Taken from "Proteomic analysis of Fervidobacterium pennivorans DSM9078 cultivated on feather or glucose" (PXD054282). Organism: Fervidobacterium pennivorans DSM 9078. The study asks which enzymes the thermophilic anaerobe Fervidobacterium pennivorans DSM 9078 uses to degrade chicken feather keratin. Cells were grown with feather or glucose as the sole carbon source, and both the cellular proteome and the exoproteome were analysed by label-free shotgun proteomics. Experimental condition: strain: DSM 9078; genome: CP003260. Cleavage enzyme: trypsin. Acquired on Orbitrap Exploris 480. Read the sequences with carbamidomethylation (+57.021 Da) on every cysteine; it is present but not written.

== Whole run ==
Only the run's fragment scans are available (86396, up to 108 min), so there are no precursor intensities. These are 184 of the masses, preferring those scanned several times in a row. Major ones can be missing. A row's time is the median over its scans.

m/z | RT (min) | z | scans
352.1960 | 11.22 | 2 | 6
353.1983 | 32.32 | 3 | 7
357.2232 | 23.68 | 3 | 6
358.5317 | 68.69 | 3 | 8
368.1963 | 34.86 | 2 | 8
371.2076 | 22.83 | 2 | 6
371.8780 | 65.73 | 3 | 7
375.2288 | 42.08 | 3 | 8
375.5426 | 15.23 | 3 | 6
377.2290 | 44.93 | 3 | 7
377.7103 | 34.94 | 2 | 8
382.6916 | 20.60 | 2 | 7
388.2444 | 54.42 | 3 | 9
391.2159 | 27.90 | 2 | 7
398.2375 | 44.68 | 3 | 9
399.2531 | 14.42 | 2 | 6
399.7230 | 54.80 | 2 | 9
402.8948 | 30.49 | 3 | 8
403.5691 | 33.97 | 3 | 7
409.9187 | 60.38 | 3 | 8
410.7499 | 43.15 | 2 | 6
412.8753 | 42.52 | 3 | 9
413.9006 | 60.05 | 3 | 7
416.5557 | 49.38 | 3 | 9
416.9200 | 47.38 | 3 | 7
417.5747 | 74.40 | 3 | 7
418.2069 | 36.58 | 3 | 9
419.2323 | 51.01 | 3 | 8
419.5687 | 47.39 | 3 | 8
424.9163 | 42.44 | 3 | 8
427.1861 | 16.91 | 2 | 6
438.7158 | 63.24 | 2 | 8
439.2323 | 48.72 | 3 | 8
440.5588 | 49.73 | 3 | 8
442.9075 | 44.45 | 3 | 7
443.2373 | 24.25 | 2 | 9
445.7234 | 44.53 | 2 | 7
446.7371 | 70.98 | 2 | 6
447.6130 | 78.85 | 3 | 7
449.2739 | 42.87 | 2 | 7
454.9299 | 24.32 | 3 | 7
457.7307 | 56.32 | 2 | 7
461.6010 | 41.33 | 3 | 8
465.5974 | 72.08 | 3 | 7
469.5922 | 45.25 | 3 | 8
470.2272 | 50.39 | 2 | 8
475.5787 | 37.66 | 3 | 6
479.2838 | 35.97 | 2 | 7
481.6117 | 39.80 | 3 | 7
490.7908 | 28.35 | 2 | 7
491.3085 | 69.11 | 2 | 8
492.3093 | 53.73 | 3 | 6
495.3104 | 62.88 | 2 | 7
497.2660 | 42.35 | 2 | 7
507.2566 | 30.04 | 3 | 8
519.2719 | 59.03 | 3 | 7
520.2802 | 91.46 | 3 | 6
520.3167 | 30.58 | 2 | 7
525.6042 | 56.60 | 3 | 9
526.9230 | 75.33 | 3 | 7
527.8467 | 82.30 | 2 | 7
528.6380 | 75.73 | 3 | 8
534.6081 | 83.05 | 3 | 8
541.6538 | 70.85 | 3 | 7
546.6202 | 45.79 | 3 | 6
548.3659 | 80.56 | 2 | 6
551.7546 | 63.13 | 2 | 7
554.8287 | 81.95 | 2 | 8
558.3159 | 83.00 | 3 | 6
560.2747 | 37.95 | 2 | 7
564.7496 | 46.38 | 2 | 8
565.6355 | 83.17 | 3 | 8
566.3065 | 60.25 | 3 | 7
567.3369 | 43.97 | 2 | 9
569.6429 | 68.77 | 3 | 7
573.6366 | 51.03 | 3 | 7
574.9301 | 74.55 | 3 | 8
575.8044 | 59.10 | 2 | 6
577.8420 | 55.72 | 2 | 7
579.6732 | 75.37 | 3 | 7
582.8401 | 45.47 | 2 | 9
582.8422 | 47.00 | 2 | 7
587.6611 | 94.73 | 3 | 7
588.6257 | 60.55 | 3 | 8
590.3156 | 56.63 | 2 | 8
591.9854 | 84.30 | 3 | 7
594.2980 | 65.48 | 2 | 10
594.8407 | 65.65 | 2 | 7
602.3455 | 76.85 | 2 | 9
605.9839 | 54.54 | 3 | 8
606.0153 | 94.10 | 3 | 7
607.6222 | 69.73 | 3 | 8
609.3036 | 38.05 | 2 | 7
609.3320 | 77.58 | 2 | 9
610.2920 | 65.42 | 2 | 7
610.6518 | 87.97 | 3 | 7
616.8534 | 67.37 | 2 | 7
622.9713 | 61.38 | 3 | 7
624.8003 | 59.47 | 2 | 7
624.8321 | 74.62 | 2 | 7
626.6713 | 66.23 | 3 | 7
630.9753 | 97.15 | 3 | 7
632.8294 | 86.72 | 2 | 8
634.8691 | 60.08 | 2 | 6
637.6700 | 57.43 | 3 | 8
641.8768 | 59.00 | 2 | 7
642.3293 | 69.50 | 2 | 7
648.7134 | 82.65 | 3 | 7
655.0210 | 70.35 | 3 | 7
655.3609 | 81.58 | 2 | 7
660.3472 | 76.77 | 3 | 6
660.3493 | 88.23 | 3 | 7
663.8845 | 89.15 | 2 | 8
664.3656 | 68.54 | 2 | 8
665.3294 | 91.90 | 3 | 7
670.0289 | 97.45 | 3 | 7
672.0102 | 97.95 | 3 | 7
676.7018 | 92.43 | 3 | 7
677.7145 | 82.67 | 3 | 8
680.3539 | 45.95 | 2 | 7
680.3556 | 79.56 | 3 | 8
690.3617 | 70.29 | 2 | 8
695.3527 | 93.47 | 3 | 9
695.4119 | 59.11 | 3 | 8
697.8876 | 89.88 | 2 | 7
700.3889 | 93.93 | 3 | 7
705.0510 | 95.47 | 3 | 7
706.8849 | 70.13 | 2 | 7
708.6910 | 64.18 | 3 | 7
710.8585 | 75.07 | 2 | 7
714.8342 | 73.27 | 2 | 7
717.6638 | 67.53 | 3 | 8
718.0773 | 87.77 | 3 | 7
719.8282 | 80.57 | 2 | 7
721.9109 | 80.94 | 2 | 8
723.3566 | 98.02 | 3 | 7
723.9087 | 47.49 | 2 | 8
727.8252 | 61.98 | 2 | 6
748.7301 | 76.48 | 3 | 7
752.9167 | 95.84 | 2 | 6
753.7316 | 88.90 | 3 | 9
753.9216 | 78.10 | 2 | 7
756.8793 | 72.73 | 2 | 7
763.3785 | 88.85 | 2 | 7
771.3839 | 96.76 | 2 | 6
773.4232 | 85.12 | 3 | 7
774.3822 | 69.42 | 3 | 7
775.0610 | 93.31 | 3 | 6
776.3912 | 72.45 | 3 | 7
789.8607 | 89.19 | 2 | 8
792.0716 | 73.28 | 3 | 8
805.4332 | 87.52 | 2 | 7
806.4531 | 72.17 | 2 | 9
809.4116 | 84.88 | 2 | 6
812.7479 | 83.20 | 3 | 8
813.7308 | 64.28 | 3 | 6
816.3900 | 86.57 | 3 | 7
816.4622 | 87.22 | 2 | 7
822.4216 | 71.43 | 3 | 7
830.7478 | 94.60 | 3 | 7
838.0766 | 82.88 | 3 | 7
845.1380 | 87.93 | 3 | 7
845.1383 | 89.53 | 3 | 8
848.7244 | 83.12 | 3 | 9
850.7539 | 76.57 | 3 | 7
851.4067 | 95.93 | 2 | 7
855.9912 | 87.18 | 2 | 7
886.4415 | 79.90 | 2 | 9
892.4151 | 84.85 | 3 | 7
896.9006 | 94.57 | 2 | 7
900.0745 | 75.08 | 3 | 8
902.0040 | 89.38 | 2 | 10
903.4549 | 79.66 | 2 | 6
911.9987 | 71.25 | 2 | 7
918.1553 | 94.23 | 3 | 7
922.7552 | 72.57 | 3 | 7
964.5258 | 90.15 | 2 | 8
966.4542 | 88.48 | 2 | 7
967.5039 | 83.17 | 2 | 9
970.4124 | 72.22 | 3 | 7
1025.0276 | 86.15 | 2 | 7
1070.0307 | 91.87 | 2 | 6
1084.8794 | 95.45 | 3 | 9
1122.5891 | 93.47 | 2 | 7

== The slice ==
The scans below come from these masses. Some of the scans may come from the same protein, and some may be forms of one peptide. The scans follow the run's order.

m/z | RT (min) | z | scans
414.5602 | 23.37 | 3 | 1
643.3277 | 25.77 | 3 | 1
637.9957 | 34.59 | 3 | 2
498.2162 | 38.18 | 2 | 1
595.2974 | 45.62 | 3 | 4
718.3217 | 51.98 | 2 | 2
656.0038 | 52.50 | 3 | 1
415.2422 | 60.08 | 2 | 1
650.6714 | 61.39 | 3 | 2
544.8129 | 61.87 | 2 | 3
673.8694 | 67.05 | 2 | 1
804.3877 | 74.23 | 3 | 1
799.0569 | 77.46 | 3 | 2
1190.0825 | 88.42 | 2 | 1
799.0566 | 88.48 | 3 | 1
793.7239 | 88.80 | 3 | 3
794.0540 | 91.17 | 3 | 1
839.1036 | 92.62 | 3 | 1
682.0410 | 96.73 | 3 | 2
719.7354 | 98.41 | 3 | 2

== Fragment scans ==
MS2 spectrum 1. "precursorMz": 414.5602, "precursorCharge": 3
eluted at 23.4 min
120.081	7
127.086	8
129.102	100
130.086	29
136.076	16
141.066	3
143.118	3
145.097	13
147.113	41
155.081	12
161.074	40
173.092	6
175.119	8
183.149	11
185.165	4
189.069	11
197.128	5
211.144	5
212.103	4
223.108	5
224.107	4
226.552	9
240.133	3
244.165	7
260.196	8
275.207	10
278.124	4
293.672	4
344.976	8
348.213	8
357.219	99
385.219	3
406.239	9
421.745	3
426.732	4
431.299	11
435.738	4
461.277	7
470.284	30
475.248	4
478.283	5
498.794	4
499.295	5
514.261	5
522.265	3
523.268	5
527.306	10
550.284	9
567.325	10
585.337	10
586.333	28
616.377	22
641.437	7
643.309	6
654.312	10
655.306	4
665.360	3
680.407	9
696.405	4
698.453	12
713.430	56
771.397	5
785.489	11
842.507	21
Possible identities:
#1 GMGGPGSGPIGVKK: near certain, 99%
Marked peaks: 129.102 y1-H2O; 130.086 y1-NH3; 147.113 y1; 161.074 a2; 189.069 b2; 212.103 int GGP; 275.207 y2; 431.299 y4; 461.277 y10-H2O²⁺; 470.284 y10²⁺; 498.794 y11²⁺; 499.295 y11²⁺ M+1; 527.306 y12²⁺; 641.437 y6; 698.453 y7; 785.489 y8; 842.507 y9

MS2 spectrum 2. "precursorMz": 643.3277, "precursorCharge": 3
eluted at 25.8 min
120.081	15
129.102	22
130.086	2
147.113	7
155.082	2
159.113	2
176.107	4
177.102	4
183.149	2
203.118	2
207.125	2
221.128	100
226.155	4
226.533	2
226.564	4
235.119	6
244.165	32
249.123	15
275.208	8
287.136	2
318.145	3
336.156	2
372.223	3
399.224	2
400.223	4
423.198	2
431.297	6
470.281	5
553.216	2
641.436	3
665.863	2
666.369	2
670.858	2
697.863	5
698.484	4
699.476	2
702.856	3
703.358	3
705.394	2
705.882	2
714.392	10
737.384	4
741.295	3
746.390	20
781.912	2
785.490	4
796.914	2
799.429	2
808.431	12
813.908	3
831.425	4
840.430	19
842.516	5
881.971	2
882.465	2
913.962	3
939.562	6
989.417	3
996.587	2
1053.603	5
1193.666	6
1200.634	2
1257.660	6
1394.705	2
Relative to scan 1, the neutral mass is about 686.30 Da heavier. Shared peaks include that scan's y1, y2, y4, y6, y8, y9 and y10²⁺.
Possible identities:
#1 TFSTPHGM[+15.9949]GGPGSGPIGVKK: near certain, 99%
Marked peaks: 120.081 imm F; 129.102 y1-H2O; 130.086 y1-NH3; 147.113 y1; 155.082 int GP; 207.125 int PH-CO; 221.128 a2; 235.119 int PH; 249.123 b2; 275.208 y2; 318.145 b3-H2O; 336.156 b3; 423.198 int STPH; 431.297 y4; 470.281 y10²⁺; 553.216 int PHGM[+15.9949]GG; 641.436 y6; 665.863 y15-CH4SO²⁺; 666.369 y15-CH4SO²⁺ M+1; 697.863 y15²⁺; 714.392 y16-CH4SO²⁺; 737.384 y16-H2O²⁺; 746.390 y16²⁺; 785.490 y8; 796.914 y17²⁺; 808.431 y18-CH4SO²⁺; 831.425 y18-H2O²⁺; 840.430 y18²⁺; 842.516 y9; 881.971 y19-CH4SO²⁺; 882.465 y19-CH4SO²⁺ M+1; 913.962 y19²⁺; 939.562 y10; 989.417 b10; 996.587 y11; 1053.603 y12; 1193.666 y14-CH4SO; 1200.634 y13; 1257.660 y14

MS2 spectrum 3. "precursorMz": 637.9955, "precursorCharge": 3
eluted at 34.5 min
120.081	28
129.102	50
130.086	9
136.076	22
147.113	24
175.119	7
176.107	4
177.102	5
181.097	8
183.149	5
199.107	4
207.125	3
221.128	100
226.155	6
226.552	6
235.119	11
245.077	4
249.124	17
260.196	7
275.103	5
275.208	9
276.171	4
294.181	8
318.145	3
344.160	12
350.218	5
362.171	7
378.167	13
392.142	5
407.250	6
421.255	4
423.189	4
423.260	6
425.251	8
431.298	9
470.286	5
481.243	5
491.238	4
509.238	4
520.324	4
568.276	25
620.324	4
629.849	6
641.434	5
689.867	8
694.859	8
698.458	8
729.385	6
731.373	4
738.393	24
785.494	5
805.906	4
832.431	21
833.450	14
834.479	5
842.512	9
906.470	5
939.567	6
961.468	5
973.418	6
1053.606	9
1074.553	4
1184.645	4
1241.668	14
Against scan 2, this peptide measures about 16.00 Da lighter. Shared peaks include scan 2's y2, y4, y6, y8, y9, y10, y10²⁺ and y12. Shifted by that mass, divided by the ion's charge: scan 2's b10 to 973.418, y13 to 1184.645, y14 to 1241.668, y15²⁺ to 689.867, y16²⁺ to 738.393.
Possible identities:
#1 TFSTPHGMGGPGSGPIGVKK: near certain, 99%
Marked peaks: 120.081 imm F; 129.102 y1-H2O; 130.086 y1-NH3; 147.113 y1; 181.097 int TP-H2O; 199.107 int TP; 207.125 int PH-CO; 221.128 a2; 235.119 int PH; 249.124 b2; 275.208 y2; 318.145 b3-H2O; 431.298 y4; 470.286 y10²⁺; 641.434 y6; 689.867 y15²⁺; 698.458 y7; 729.385 y16-H2O²⁺; 738.393 y16²⁺; 785.494 y8; 832.431 y18²⁺; 842.512 y9; 939.567 y10; 973.418 b10; 1053.606 y12; 1184.645 y13; 1241.668 y14

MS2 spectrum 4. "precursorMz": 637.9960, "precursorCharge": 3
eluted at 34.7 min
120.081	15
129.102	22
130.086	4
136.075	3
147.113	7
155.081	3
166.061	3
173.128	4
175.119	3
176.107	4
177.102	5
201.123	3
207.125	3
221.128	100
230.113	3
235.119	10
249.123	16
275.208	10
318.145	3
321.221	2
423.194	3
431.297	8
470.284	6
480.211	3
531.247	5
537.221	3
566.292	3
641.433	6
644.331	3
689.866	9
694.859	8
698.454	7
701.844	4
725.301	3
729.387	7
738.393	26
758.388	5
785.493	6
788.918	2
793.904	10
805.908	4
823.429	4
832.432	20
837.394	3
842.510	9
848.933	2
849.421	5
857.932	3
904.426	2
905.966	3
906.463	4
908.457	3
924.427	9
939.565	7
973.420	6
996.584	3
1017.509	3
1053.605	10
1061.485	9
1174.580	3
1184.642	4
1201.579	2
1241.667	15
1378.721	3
Same precursor as scan 3 and at about the same time. The peaks in common include scan 3's y10, y10²⁺, y12, y13, y14, y15²⁺, y16²⁺ and y18²⁺.
Possible identities:
#1 TFSTPHGMGGPGSGPIGVKK: near certain, 99%
Marked peaks: 120.081 imm F; 129.102 y1-H2O; 130.086 y1-NH3; 147.113 y1; 155.081 int GP; 207.125 int PH-CO; 221.128 a2; 235.119 int PH; 249.123 b2; 275.208 y2; 318.145 b3-H2O; 321.221 y6²⁺; 431.297 y4; 470.284 y10²⁺; 537.221 int PHGMGG; 641.433 y6; 689.866 y15²⁺; 698.454 y7; 729.387 y16-H2O²⁺; 738.393 y16²⁺; 785.493 y8; 788.918 y17²⁺; 823.429 y18-H2O²⁺; 832.432 y18²⁺; 842.510 y9; 905.966 y19²⁺; 906.463 y19²⁺ M+1; 939.565 y10; 973.420 b10; 996.584 y11; 1053.605 y12; 1184.642 y13; 1241.667 y14; 1378.721 y15

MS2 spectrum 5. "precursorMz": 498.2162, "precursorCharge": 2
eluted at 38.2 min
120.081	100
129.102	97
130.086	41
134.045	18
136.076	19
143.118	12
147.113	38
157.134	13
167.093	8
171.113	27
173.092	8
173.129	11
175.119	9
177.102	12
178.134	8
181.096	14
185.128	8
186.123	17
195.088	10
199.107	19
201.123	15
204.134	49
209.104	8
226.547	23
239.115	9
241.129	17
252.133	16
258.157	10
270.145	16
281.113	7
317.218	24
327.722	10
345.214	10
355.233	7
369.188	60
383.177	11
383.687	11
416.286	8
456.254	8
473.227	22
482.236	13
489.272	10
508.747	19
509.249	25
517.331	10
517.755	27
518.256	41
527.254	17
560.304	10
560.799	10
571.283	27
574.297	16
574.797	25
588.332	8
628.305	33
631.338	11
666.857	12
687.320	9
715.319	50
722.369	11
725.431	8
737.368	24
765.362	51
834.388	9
Possible identities:
#1 TRPGDMGFD: toss-up, 60%
Marked peaks: 120.081 imm F; 134.045 y1; 241.129 b2-NH3; 258.157 b2; 281.113 y2; 509.249 b5-H2O; 527.254 b5; 687.320 a7; 715.319 b7

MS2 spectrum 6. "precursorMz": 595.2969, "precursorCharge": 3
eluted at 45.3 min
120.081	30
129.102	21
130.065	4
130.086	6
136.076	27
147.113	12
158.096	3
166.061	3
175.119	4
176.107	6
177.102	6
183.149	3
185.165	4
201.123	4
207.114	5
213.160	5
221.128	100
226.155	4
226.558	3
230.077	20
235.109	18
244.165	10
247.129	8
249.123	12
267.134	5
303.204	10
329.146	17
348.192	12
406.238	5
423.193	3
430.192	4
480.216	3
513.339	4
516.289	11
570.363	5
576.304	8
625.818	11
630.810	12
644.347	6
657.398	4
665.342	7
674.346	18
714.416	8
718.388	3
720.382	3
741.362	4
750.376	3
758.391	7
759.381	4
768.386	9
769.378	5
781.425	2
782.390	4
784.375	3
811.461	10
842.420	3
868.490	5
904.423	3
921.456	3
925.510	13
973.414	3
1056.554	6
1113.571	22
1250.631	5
Against scan 3, this peptide measures about 128.10 Da lighter. The peaks in common include scan 3's b2, b10 and y1. Shifted by that mass: that scan's y4 to 303.204 (y3 here), y6 to 513.339 (y5 here), y7 to 570.363 (y6 here), y8 to 657.398 (y7 here), y9 to 714.416 (y8 here).
Possible identities:
#1 TFSTPHGMGGPGSGPIGVK: near certain, 99%
Marked peaks: 120.081 imm F; 129.102 y1-H2O; 130.086 y1-NH3; 147.113 y1; 207.114 int FS-CO; 221.128 a2; 235.109 int FS; 249.123 b2; 303.204 y3; 406.238 y9²⁺; 430.192 b8²⁺; 513.339 y5; 570.363 y6; 625.818 y14²⁺; 657.398 y7; 665.342 y15-H2O²⁺; 674.346 y15²⁺; 714.416 y8; 759.381 y17-H2O²⁺; 768.386 y17²⁺; 811.461 y9; 868.490 y10; 925.510 y11; 973.414 b10; 1056.554 y12; 1113.571 y13; 1250.631 y14

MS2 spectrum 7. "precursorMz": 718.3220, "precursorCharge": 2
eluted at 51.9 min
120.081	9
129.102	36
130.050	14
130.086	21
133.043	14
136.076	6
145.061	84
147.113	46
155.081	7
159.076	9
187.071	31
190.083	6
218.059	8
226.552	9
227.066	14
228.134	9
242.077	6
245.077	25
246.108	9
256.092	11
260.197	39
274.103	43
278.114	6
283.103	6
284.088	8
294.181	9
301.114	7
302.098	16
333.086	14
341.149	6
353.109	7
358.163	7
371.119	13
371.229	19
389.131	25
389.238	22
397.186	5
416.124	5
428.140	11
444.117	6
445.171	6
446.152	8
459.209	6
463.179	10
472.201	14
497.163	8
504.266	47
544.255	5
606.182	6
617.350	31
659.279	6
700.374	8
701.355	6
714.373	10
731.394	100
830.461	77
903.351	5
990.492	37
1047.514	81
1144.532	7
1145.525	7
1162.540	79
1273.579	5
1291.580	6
Possible identities:
#1 SGEDGCVNLDELK: near certain, 99%
Marked peaks: 129.102 y1-H2O; 130.086 y1-NH3; 133.043 imm C(cam); 145.061 b2; 147.113 y1; 159.076 int GE-CO; 187.071 int GE; 218.059 int GC; 227.066 int ED-H2O; 228.134 int NL; 245.077 int ED; 246.108 a3; 256.092 b3-H2O; 260.197 y2; 274.103 b3; 284.088 int GED-H2O; 302.098 int GED; 333.086 int DGC; 358.163 int LDE; 371.119 b4-H2O; 371.229 y3-H2O; 389.131 b4; 389.238 y3; 428.140 b5-H2O; 446.152 b5; 472.201 int NLDE; 504.266 y4; 606.182 b6; 617.350 y5; 714.373 y6-NH3; 731.394 y6; 830.461 y7; 990.492 y8; 1047.514 y9; 1144.532 y10-H2O; 1162.540 y10; 1273.579 y11-H2O; 1291.580 y11

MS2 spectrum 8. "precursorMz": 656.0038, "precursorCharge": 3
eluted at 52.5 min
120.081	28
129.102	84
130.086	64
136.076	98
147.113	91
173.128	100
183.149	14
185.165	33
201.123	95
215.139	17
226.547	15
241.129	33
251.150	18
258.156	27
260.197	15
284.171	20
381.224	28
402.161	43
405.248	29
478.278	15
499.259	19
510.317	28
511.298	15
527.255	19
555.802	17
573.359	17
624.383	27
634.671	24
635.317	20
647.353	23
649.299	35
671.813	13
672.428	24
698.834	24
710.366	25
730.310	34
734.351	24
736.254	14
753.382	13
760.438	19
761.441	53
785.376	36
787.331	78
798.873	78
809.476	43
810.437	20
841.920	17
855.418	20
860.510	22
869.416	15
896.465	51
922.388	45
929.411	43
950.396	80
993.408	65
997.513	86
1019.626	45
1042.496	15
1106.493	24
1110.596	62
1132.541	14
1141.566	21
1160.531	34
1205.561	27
Possible identities:
#1 TRPGDM[+15.9949]GFDIVHLNLHK: near certain, 99%
Marked peaks: 120.081 imm F; 129.102 y1-H2O; 130.086 y1-NH3; 147.113 y1; 241.129 b2-NH3; 258.156 b2; 284.171 y2; 381.224 y6²⁺; 478.278 int HLNL; 499.259 a5; 511.298 y4; 527.255 b5; 624.383 y5; 634.671 precursor-CH4SO³⁺; 671.813 b12²⁺; 761.441 y6; 785.376 b14²⁺; 841.920 b15²⁺; 860.510 y7; 929.411 b9-CH4SO; 993.408 b9; 1042.496 b10-CH4SO; 1106.493 b10; 1141.566 b11-CH4SO; 1205.561 b11

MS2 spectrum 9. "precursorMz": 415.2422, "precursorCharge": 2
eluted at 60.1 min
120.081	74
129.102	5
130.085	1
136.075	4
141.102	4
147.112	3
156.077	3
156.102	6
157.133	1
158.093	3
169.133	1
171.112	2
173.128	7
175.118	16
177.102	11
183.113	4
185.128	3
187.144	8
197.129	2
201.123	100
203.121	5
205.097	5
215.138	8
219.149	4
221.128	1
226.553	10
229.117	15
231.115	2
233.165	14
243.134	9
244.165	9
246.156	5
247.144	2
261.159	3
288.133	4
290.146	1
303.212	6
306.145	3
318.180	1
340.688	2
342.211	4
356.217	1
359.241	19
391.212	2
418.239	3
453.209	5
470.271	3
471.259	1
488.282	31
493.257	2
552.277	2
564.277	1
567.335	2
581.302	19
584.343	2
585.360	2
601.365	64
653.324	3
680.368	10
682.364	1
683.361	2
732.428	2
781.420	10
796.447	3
Possible identities:
#1 DILEIAR: very likely, 85%
Marked peaks: 157.133 int IA-CO; 158.093 y1-NH3; 175.118 y1; 185.128 int IA; 201.123 a2; 215.138 int LE-CO; 229.117 b2; 243.134 int LE; 246.156 y2; 342.211 y3-NH3; 356.217 int ILE; 359.241 y3; 470.271 y4-H2O; 471.259 y4-NH3; 488.282 y4; 584.343 y5-NH3; 601.365 y5
Probable second peptide in the scan: FLGFTVYDRK, 3+, precursor 415.89. Ions: 147.112 y1; 261.159 b2; 303.212 y2; 318.180 b3; 418.239 y3; 581.302 y4; 680.368 y5; 781.420 y6

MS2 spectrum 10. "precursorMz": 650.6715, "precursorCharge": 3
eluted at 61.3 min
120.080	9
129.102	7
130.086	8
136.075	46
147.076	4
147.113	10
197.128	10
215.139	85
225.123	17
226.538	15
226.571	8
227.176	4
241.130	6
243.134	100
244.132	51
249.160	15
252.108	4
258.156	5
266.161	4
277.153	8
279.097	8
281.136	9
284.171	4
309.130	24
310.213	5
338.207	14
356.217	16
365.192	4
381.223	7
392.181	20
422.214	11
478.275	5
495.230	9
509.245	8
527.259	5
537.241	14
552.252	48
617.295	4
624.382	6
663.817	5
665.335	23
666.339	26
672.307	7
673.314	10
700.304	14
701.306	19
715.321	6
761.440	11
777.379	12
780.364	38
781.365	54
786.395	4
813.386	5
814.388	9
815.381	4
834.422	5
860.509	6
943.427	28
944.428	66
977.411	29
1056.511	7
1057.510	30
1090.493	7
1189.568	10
Relative to scan 8, the neutral mass is about 16.00 Da lighter. Recurring here: scan 8's b2, b5, y1, y2, y5, y6, y6²⁺ and y7. Shifted by that mass, divided by the ion's charge: that scan's b9 to 977.411, b10 to 1090.493, b11 to 1189.568, b12²⁺ to 663.817, b14²⁺ to 777.379.
Possible identities:
#1 TRPGDMGFDIVHLNLHK: near certain, 99%
Marked peaks: 120.080 imm F; 129.102 y1-H2O; 130.086 y1-NH3; 147.113 y1; 241.130 b2-NH3; 258.156 b2; 266.161 y2-H2O; 284.171 y2; 381.223 y6²⁺; 509.245 b5-H2O; 527.259 b5; 537.241 b10-NH3²⁺; 624.382 y5; 663.817 b12²⁺; 715.321 b7; 761.440 y6; 777.379 b14²⁺; 860.509 y7; 977.411 b9; 1090.493 b10; 1189.568 b11

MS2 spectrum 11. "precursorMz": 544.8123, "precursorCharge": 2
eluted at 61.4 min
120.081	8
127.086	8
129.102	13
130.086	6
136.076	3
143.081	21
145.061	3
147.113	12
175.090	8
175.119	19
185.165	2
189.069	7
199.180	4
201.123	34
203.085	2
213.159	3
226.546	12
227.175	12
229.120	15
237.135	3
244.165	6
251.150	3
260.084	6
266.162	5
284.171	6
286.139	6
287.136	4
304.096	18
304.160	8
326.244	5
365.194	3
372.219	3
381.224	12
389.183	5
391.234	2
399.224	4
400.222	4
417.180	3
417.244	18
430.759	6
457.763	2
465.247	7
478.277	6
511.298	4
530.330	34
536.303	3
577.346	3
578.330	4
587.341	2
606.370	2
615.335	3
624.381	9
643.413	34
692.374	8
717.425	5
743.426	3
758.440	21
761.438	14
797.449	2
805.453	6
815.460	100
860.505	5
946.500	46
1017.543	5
Relative to scan 10, this peptide measures about 861.38 Da lighter. Shared peaks include that scan's y1, y2, y5, y6, y6²⁺ and y7.
Possible identities:
#1 DIVHLNLHK: near certain, 99%
Marked peaks: 129.102 y1-H2O; 130.086 y1-NH3; 147.113 y1; 201.123 a2; 229.120 b2; 266.162 y2-H2O; 284.171 y2; 365.194 int HLN; 381.224 y6²⁺; 430.759 y7²⁺; 465.247 b4; 478.277 int HLNL; 511.298 y4; 536.303 precursor-NH3²⁺; 578.330 b5; 624.381 y5; 692.374 b6; 761.438 y6; 805.453 b7; 860.505 y7

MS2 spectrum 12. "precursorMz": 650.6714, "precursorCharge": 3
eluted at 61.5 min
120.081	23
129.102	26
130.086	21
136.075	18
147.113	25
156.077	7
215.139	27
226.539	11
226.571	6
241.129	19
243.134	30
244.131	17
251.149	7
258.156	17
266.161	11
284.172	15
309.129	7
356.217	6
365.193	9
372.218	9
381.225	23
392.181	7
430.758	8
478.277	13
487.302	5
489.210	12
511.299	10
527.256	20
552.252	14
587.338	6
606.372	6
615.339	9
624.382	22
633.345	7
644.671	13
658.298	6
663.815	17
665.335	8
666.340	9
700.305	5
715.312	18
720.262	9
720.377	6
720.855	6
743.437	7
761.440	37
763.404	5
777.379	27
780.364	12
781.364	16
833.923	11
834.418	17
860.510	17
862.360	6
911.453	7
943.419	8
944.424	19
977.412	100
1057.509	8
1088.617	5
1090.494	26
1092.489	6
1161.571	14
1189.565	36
The same precursor as scan 10 and at about the same time. Recurring here: that scan's b12²⁺, b14²⁺, y1, y2, y5, y6, y6²⁺ and y7.
Possible identities:
#1 TRPGDMGFDIVHLNLHK: near certain, 99%
Marked peaks: 120.081 imm F; 129.102 y1-H2O; 130.086 y1-NH3; 147.113 y1; 241.129 b2-NH3; 251.149 int HL; 258.156 b2; 266.161 y2-H2O; 284.172 y2; 365.193 int HLN; 381.225 y6²⁺; 430.758 y7²⁺; 478.277 int HLNL; 487.302 y8²⁺; 489.210 b9²⁺; 511.299 y4; 527.256 b5; 624.382 y5; 644.671 precursor-H2O³⁺; 658.298 b6; 663.815 b12²⁺; 715.312 b7; 761.440 y6; 777.379 b14²⁺; 833.923 b15²⁺; 834.418 b15²⁺ M+1; 860.510 y7; 977.412 b9; 1088.617 y9; 1090.494 b10; 1161.571 a11; 1189.565 b11

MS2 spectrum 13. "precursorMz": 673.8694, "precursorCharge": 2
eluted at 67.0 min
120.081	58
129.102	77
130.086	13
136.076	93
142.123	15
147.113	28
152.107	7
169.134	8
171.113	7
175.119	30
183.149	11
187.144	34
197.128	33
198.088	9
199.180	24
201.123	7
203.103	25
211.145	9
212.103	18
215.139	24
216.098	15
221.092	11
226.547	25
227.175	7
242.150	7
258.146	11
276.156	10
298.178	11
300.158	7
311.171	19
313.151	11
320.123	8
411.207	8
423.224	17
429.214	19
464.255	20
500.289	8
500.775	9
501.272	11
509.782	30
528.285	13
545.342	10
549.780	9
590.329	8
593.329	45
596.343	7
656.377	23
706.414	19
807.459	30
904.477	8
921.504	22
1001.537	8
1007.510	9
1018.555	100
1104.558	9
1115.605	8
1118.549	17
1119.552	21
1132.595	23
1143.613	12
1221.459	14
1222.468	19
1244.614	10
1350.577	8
Possible identities:
#1 LTNPNTLGLFEK: near certain, 99%
Marked peaks: 120.081 imm F; 129.102 y1-H2O; 130.086 y1-NH3; 147.113 y1; 171.113 int LG; 187.144 a2; 197.128 b2-H2O; 198.088 int TN-H2O; 212.103 int NP; 215.139 b2; 216.098 int TN; 258.146 y2-H2O; 276.156 y2; 311.171 b3-H2O; 313.151 int TNP; 423.224 y3; 500.775 y9-H2O²⁺; 501.272 y9-NH3²⁺; 509.782 y9²⁺; 593.329 y5; 596.343 int PNTLGL; 706.414 y6; 807.459 y7; 904.477 y8-NH3; 921.504 y8; 1001.537 y9-NH3; 1018.555 y9; 1132.595 y10

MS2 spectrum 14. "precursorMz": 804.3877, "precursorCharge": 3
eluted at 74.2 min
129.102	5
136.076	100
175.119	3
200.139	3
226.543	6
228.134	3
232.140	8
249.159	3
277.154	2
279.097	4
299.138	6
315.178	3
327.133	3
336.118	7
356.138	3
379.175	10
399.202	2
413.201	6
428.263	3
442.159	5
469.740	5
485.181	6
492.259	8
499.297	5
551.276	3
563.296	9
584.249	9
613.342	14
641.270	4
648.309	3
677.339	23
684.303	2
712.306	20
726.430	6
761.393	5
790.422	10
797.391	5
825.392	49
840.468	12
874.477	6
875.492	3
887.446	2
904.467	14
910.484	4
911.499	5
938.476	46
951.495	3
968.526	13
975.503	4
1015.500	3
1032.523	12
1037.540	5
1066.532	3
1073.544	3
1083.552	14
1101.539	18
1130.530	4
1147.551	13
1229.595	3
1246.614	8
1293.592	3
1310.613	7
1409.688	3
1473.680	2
Possible identities:
#1 M[+15.9949]AHEVGALLYYDGANLNAIM[+15.9949]GR: near certain, 99%
Marked peaks: 136.076 imm Y; 175.119 y1; 200.139 int NL-CO; 228.134 int NL; 232.140 y2; 249.159 int LY-CO; 277.154 int LY; 279.097 int YD; 299.138 int YY-CO; 315.178 y3-CH4SO; 327.133 int YY; 336.118 int YDG; 356.138 b3; 379.175 y3; 413.201 b8²⁺; 428.263 y4-CH4SO; 442.159 int YYD; 469.740 b9²⁺; 485.181 b4; 492.259 y4; 499.297 y5-CH4SO; 551.276 b10²⁺; 563.296 y5; 584.249 b5; 613.342 y6-CH4SO; 641.270 b6; 648.309 b7-CH4SO; 677.339 y6; 712.306 b7; 761.393 b8-CH4SO; 790.422 y7; 797.391 a8; 825.392 b8; 840.468 y8-CH4SO; 874.477 b9-CH4SO; 887.446 y8-NH3; 904.467 y8; 910.484 a9; 911.499 y9-CH4SO; 938.476 b9; 968.526 y10-CH4SO; 975.503 y9; 1015.500 y10-NH3; 1032.523 y10; 1037.540 b10-CH4SO; 1073.544 a10; 1083.552 y11-CH4SO; 1101.539 b10; 1130.530 y11-NH3; 1147.551 y11; 1246.614 y12-CH4SO; 1293.592 y12-NH3; 1310.613 y12; 1409.688 y13-CH4SO; 1473.680 y13

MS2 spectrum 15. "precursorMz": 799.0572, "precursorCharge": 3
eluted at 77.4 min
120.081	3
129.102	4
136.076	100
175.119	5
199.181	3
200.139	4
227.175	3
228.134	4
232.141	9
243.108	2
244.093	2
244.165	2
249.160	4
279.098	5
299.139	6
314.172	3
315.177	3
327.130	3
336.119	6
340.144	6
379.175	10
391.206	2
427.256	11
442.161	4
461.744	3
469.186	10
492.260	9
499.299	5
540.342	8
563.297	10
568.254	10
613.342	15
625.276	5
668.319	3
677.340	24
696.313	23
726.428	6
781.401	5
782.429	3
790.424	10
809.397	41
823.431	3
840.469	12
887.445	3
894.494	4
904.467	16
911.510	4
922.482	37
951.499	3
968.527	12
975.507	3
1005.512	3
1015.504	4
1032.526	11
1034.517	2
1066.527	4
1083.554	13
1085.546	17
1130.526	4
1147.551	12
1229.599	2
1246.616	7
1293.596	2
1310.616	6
Relative to scan 14, the neutral mass is about 15.99 Da lighter. The peaks in common include that scan's y5, y6, y7, y8, y9, y10, y11 and y12. Shifted by that mass: scan 14's b3 to 340.144, b4 to 469.186, b5 to 568.254, b6 to 625.276, b7 to 696.313.
Possible identities:
#1 MAHEVGALLYYDGANLNAIM[+15.9949]GR: near certain, 99%
Marked peaks: 136.076 imm Y; 175.119 y1; 199.181 int LL-CO; 200.139 int NL-CO; 227.175 int LL; 228.134 int NL; 232.141 y2; 243.108 int GAN; 244.093 int DGA; 279.098 int YD; 315.177 y3-CH4SO; 336.119 int YDG; 340.144 b3; 379.175 y3; 442.161 int YYD; 461.744 b9²⁺; 469.186 b4; 492.260 y4; 499.299 y5-CH4SO; 563.297 y5; 568.254 b5; 613.342 y6-CH4SO; 625.276 b6; 668.319 a7; 677.340 y6; 696.313 b7; 726.428 y7-CH4SO; 781.401 a8; 790.424 y7; 809.397 b8; 840.469 y8-CH4SO; 887.445 y8-NH3; 904.467 y8; 911.510 y9-CH4SO; 922.482 b9; 968.527 y10-CH4SO; 975.507 y9; 1015.504 y10-NH3; 1032.526 y10; 1083.554 y11-CH4SO; 1085.546 b10; 1130.526 y11-NH3; 1147.551 y11; 1246.616 y12-CH4SO; 1293.596 y12-NH3; 1310.616 y12

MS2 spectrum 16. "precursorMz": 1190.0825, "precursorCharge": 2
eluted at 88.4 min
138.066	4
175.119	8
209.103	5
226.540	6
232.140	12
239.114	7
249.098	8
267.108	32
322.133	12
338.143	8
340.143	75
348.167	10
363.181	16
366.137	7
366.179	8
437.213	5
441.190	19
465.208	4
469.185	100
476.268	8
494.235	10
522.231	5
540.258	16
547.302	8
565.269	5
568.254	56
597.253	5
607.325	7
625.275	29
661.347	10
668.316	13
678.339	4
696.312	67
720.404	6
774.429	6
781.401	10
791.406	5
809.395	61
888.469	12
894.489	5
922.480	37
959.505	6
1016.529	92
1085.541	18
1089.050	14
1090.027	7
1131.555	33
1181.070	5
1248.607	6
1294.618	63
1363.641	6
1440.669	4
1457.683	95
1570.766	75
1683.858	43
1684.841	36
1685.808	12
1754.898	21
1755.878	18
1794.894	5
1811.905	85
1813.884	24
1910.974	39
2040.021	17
Compared with scan 15, this peptide measures about 16.00 Da lighter. Recurring here: that scan's b5, b6, b7, b8, b9, b10, y1 and y2. Shifted by that mass: scan 15's y3 to 363.181, y4 to 476.268, y5 to 547.302, y6 to 661.347, y7 to 774.429.
Possible identities:
#1 MAHEVGALLYYDGANLNAIMGR: near certain, 99%
Marked peaks: 175.119 y1; 209.103 int AH; 232.140 y2; 239.114 int HE-CO; 249.098 int HE-H2O; 267.108 int HE; 322.133 b3-H2O; 338.143 int AHE; 340.143 b3; 348.167 int HEV-H2O; 363.181 y3; 366.179 int HEV; 437.213 int AHEV; 441.190 a4; 469.185 b4; 476.268 y4; 540.258 a5; 547.302 y5; 568.254 b5; 625.275 b6; 661.347 y6; 668.316 a7; 696.312 b7; 774.429 y7; 781.401 a8; 809.395 b8; 888.469 y8; 894.489 a9; 922.480 b9; 959.505 y9; 1016.529 y10; 1085.541 b10; 1089.050 y20²⁺; 1131.555 y11; 1181.070 precursor-H2O²⁺; 1248.607 b11; 1294.618 y12; 1363.641 b12; 1457.683 y13; 1570.766 y14; 1683.858 y15; 1754.898 y16; 1794.894 y17-NH3; 1811.905 y17; 1910.974 y18; 2040.021 y19

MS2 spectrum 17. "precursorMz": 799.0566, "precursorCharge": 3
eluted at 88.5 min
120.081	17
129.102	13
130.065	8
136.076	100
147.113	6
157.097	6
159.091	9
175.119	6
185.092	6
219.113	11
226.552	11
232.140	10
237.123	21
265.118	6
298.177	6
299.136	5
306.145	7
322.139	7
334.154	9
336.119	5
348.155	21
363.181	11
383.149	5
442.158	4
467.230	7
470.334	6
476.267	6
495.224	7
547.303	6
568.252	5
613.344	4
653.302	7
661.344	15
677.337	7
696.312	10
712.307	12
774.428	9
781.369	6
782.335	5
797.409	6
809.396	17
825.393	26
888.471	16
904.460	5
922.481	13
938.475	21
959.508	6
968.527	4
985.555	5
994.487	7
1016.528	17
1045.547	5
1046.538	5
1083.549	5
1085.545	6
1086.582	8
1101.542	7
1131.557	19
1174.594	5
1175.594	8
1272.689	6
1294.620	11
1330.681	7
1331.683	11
Compared with scan 14, the neutral mass is about 15.99 Da lighter. Recurring here: scan 14's b7, b8, b9, b10, y1 and y2. Moved by the same mass: that scan's y3 to 363.181, y4 to 476.267, y5 to 547.303, y6 to 661.344, y7 to 774.428.
Possible identities:
#1 M[+15.9949]AHEVGALLYYDGANLNAIMGR: near certain, 99%
Marked peaks: 129.102 int VG-CO; 136.076 imm Y; 157.097 int VG; 175.119 y1; 232.140 y2; 336.119 int YDG; 363.181 y3; 442.158 int YYD; 476.267 y4; 547.303 y5; 661.344 y6; 712.307 b7; 774.428 y7; 825.393 b8; 888.471 y8; 938.475 b9; 959.508 y9; 1016.528 y10; 1101.542 b10; 1131.557 y11; 1294.620 y12

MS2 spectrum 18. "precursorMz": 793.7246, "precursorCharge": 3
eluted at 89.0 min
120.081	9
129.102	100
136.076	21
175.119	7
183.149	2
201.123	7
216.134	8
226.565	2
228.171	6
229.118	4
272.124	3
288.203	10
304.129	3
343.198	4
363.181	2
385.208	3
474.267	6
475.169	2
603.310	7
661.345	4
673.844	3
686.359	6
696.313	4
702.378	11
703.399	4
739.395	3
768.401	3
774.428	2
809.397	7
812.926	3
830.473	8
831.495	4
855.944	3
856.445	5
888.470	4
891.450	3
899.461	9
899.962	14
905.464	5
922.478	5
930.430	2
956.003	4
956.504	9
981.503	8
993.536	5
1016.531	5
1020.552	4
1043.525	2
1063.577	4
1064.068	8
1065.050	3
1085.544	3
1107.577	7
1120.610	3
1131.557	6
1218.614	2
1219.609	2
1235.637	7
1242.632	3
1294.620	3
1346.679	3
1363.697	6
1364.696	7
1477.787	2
The same neutral mass as scan 16, in a different charge state. Recurring here: scan 16's y1, y3, y6, y7, y8, y10, y11 and y12.
Possible identities:
#1 MAHEVGALLYYDGANLNAIMGR: near certain, 99%
Marked peaks: 136.076 imm Y; 175.119 y1; 363.181 y3; 661.345 y6; 696.313 b7; 774.428 y7; 809.397 b8; 888.470 y8; 922.478 b9; 1016.531 y10; 1085.544 b10; 1131.557 y11; 1294.620 y12

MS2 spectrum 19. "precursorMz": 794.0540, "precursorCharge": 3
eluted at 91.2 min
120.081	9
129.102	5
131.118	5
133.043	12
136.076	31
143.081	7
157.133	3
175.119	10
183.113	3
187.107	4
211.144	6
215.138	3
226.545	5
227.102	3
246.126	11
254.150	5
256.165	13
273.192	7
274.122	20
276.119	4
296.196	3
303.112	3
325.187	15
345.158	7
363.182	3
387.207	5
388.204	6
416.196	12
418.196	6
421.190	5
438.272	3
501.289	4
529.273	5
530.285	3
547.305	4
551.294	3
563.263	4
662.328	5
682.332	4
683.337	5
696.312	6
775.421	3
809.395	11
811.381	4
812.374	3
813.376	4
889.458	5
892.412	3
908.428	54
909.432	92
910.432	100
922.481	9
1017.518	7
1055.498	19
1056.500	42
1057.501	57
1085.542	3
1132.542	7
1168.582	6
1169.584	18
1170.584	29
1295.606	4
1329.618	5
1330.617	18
Against scan 18, the neutral mass is about 0.99 Da heavier. The peaks in common include scan 18's b7, b8, b9, b10, y1 and y3. Moved by the same mass: that scan's y6 to 662.328, y7 to 775.421, y8 to 889.458, y10 to 1017.518, y11 to 1132.542.
Possible identities:
#1 MAHEVGALLYYDGANLN[+0.9840]AIMGR: near certain, 99%
Marked peaks: 136.076 imm Y; 175.119 y1; 363.182 y3; 388.204 y7²⁺; 530.285 y5-NH3; 547.305 y5; 662.328 y6; 682.332 b12²⁺; 696.312 b7; 775.421 y7; 809.395 b8; 889.458 y8; 908.428 b17-H2O²⁺; 922.481 b9; 1017.518 y10; 1085.542 b10; 1132.542 y11; 1295.606 y12

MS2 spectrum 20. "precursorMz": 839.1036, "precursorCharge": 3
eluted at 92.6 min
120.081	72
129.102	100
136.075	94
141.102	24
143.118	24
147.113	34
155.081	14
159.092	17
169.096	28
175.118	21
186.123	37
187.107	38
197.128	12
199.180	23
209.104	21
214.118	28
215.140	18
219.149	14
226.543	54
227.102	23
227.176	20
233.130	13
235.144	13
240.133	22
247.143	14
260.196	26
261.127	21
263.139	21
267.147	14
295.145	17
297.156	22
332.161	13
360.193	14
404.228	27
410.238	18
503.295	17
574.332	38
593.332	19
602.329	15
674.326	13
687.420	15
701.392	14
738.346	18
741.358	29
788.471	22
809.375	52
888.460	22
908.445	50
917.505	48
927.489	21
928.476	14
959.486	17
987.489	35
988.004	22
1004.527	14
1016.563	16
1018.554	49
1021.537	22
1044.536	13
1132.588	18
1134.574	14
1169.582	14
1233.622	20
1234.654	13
Possible identities:
#1 AHLDDSVAVIM[+15.9949]LTNPNTLGLFEK at M+1: very likely, 90%
Marked peaks: 120.081 imm F; 129.102 y1-H2O; 147.113 y1; 209.104 b2; 360.193 int VIM[+15.9949]; 404.228 y7²⁺; 593.332 y5; 738.346 b7; 809.375 b8; 908.445 b9; 1018.554 y9; 1021.537 b10; 1132.588 y10

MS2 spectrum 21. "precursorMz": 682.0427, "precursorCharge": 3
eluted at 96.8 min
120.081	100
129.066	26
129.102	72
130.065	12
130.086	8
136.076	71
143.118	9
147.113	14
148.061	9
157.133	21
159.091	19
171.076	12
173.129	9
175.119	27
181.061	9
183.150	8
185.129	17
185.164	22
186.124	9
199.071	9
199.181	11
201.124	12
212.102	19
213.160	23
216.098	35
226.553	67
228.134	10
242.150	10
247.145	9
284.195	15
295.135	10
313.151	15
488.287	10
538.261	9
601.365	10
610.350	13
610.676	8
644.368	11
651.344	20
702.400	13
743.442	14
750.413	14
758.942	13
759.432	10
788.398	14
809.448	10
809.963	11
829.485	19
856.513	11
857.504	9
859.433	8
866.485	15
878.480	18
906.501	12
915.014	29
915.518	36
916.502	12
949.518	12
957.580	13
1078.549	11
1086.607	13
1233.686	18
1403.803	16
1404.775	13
Compared with scan 9, the neutral mass is about 1214.64 Da heavier. Recurring here: scan 9's y1, y4 and y5.
Possible identities:
#1 TNPNTLGLFEKDILEIAR: near certain, 99%
Marked peaks: 120.081 imm F; 175.119 y1; 199.071 b2-NH3; 216.098 b2; 284.195 int LGL; 295.135 b3-H2O; 313.151 b3; 488.287 y4; 601.365 y5; 702.400 y12²⁺; 758.942 y13²⁺; 829.485 y7; 866.485 y15²⁺; 906.501 y16-NH3²⁺; 915.014 y16²⁺; 915.518 y16²⁺ M+1; 957.580 y8; 1086.607 y9; 1233.686 y10; 1403.803 y12

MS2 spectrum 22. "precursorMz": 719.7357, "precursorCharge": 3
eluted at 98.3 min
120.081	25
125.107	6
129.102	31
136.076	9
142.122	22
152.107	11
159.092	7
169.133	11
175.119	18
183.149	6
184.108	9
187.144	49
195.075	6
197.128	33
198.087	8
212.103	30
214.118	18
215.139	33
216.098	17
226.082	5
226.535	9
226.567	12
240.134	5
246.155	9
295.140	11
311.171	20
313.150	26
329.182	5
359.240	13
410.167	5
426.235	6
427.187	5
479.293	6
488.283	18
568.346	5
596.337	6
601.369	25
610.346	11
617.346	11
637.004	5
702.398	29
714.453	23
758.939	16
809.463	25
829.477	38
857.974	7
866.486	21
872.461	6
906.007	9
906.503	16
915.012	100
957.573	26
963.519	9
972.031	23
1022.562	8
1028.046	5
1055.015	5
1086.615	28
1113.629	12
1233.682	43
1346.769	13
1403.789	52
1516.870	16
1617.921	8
Against scan 21, the neutral mass is about 113.08 Da heavier. The peaks in common include scan 21's y8, y9, y10, y12, y12²⁺, y13²⁺, y15²⁺ and y16²⁺. Moved by the same mass: that scan's b2 to 329.182 (b3 here), b3 to 426.235 (b4 here).
Possible identities:
#1 LTNPNTLGLFEKDILEIAR: near certain, 99%
Marked peaks: 120.081 imm F; 175.119 y1; 184.108 int NP-CO; 187.144 a2; 197.128 b2-H2O; 198.087 int TN-H2O; 212.103 int NP; 215.139 b2; 216.098 int TN; 246.155 y2; 295.140 int TNP-H2O; 311.171 b3-H2O; 313.150 int TNP; 329.182 b3; 359.240 y3; 426.235 b4; 479.293 y8²⁺; 488.283 y4; 596.337 int PNTLGL; 601.369 y5; 610.346 y16³⁺; 617.346 y10²⁺; 702.398 y12²⁺; 714.453 y6; 758.939 y13²⁺; 809.463 y14²⁺; 829.477 y7; 857.974 y15-NH3²⁺; 866.486 y15²⁺; 906.007 y16-H2O²⁺; 906.503 b9-H2O; 915.012 y16²⁺; 957.573 y8; 963.519 y17-NH3²⁺; 972.031 y17²⁺; 1022.562 y18²⁺; 1086.615 y9; 1233.682 y10; 1346.769 y11; 1403.789 y12; 1516.870 y13; 1617.921 y14

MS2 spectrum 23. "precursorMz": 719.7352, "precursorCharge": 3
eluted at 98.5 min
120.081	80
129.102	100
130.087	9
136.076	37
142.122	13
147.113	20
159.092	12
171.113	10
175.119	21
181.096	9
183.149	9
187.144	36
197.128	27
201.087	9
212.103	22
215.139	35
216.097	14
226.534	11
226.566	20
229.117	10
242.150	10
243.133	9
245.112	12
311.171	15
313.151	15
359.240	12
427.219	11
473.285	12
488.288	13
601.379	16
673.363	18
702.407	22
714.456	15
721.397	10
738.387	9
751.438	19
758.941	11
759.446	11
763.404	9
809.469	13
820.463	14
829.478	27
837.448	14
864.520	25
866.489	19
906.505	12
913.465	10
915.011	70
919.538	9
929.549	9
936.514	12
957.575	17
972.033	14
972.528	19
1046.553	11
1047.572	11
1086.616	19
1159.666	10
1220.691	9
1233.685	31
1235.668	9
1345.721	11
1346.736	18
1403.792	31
The same precursor as scan 22 and at about the same time. Recurring here: scan 22's y10, y12, y12²⁺, y13²⁺, y14²⁺, y15²⁺, y16²⁺ and y17²⁺.
Possible identities:
#1 LTNPNTLGLFEKDILEIAR: near certain, 99%
Marked peaks: 120.081 imm F; 171.113 int LG; 175.119 y1; 187.144 a2; 197.128 b2-H2O; 212.103 int NP; 215.139 b2; 216.097 int TN; 229.117 int DI; 243.133 int LE; 311.171 b3-H2O; 313.151 int TNP; 359.240 y3; 488.288 y4; 702.407 y12²⁺; 714.456 y6; 758.941 y13²⁺; 759.446 y13²⁺ M+1; 809.469 y14²⁺; 829.478 y7; 866.489 y15²⁺; 906.505 b9-H2O; 915.011 y16²⁺; 957.575 y8; 972.033 y17²⁺; 972.528 y17²⁺ M+1; 1086.616 y9; 1233.685 y10; 1403.792 y12

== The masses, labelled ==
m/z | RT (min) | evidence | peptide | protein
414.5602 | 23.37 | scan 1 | GMGGPGSGPIGVKK | gcvPB
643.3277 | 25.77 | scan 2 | TFSTPHGM[+15.9949]GGPGSGPIGVKK | gcvPB
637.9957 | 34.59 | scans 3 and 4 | TFSTPHGMGGPGSGPIGVKK | gcvPB
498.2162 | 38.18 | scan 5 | TRPGDMGFD (uncertain) | gcvPB, if the peptide is right
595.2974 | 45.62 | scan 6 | TFSTPHGMGGPGSGPIGVK | gcvPB
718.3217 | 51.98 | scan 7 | SGEDGCVNLDELK | gcvPB
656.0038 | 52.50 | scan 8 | TRPGDM[+15.9949]GFDIVHLNLHK | gcvPB
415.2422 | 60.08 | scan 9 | DILEIAR | gcvPB
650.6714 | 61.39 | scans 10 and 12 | TRPGDMGFDIVHLNLHK | gcvPB
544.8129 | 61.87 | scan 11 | DIVHLNLHK | gcvPB
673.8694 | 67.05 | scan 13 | LTNPNTLGLFEK | gcvPB
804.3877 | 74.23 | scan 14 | M[+15.9949]AHEVGALLYYDGANLNAIM[+15.9949]GR | gcvPB
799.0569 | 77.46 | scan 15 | MAHEVGALLYYDGANLNAIM[+15.9949]GR | gcvPB
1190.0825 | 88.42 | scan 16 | MAHEVGALLYYDGANLNAIMGR | gcvPB
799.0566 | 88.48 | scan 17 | M[+15.9949]AHEVGALLYYDGANLNAIMGR | gcvPB
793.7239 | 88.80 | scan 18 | MAHEVGALLYYDGANLNAIMGR | gcvPB
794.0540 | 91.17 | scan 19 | MAHEVGALLYYDGANLN[+0.9840]AIMGR | gcvPB
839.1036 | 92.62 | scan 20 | AHLDDSVAVIM[+15.9949]LTNPNTLGLFEK at M+1 | gcvPB
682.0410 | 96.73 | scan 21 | TNPNTLGLFEKDILEIAR | gcvPB
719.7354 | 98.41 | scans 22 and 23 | LTNPNTLGLFEKDILEIAR | gcvPB

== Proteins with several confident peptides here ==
- Scans 1, 2, 3, 4, 6, 7, 8, 9, 10, 11, 12, 13, 14, 15, 16, 17, 18, 19, 20, 21, 22 and 23: 12 peptides of Probable glycine dehydrogenase (decarboxylating) subunit 2 (gcvPB, H9UCE6). These scans cover residues 183-284 of its 477 residues. Scan 5 may belong here too.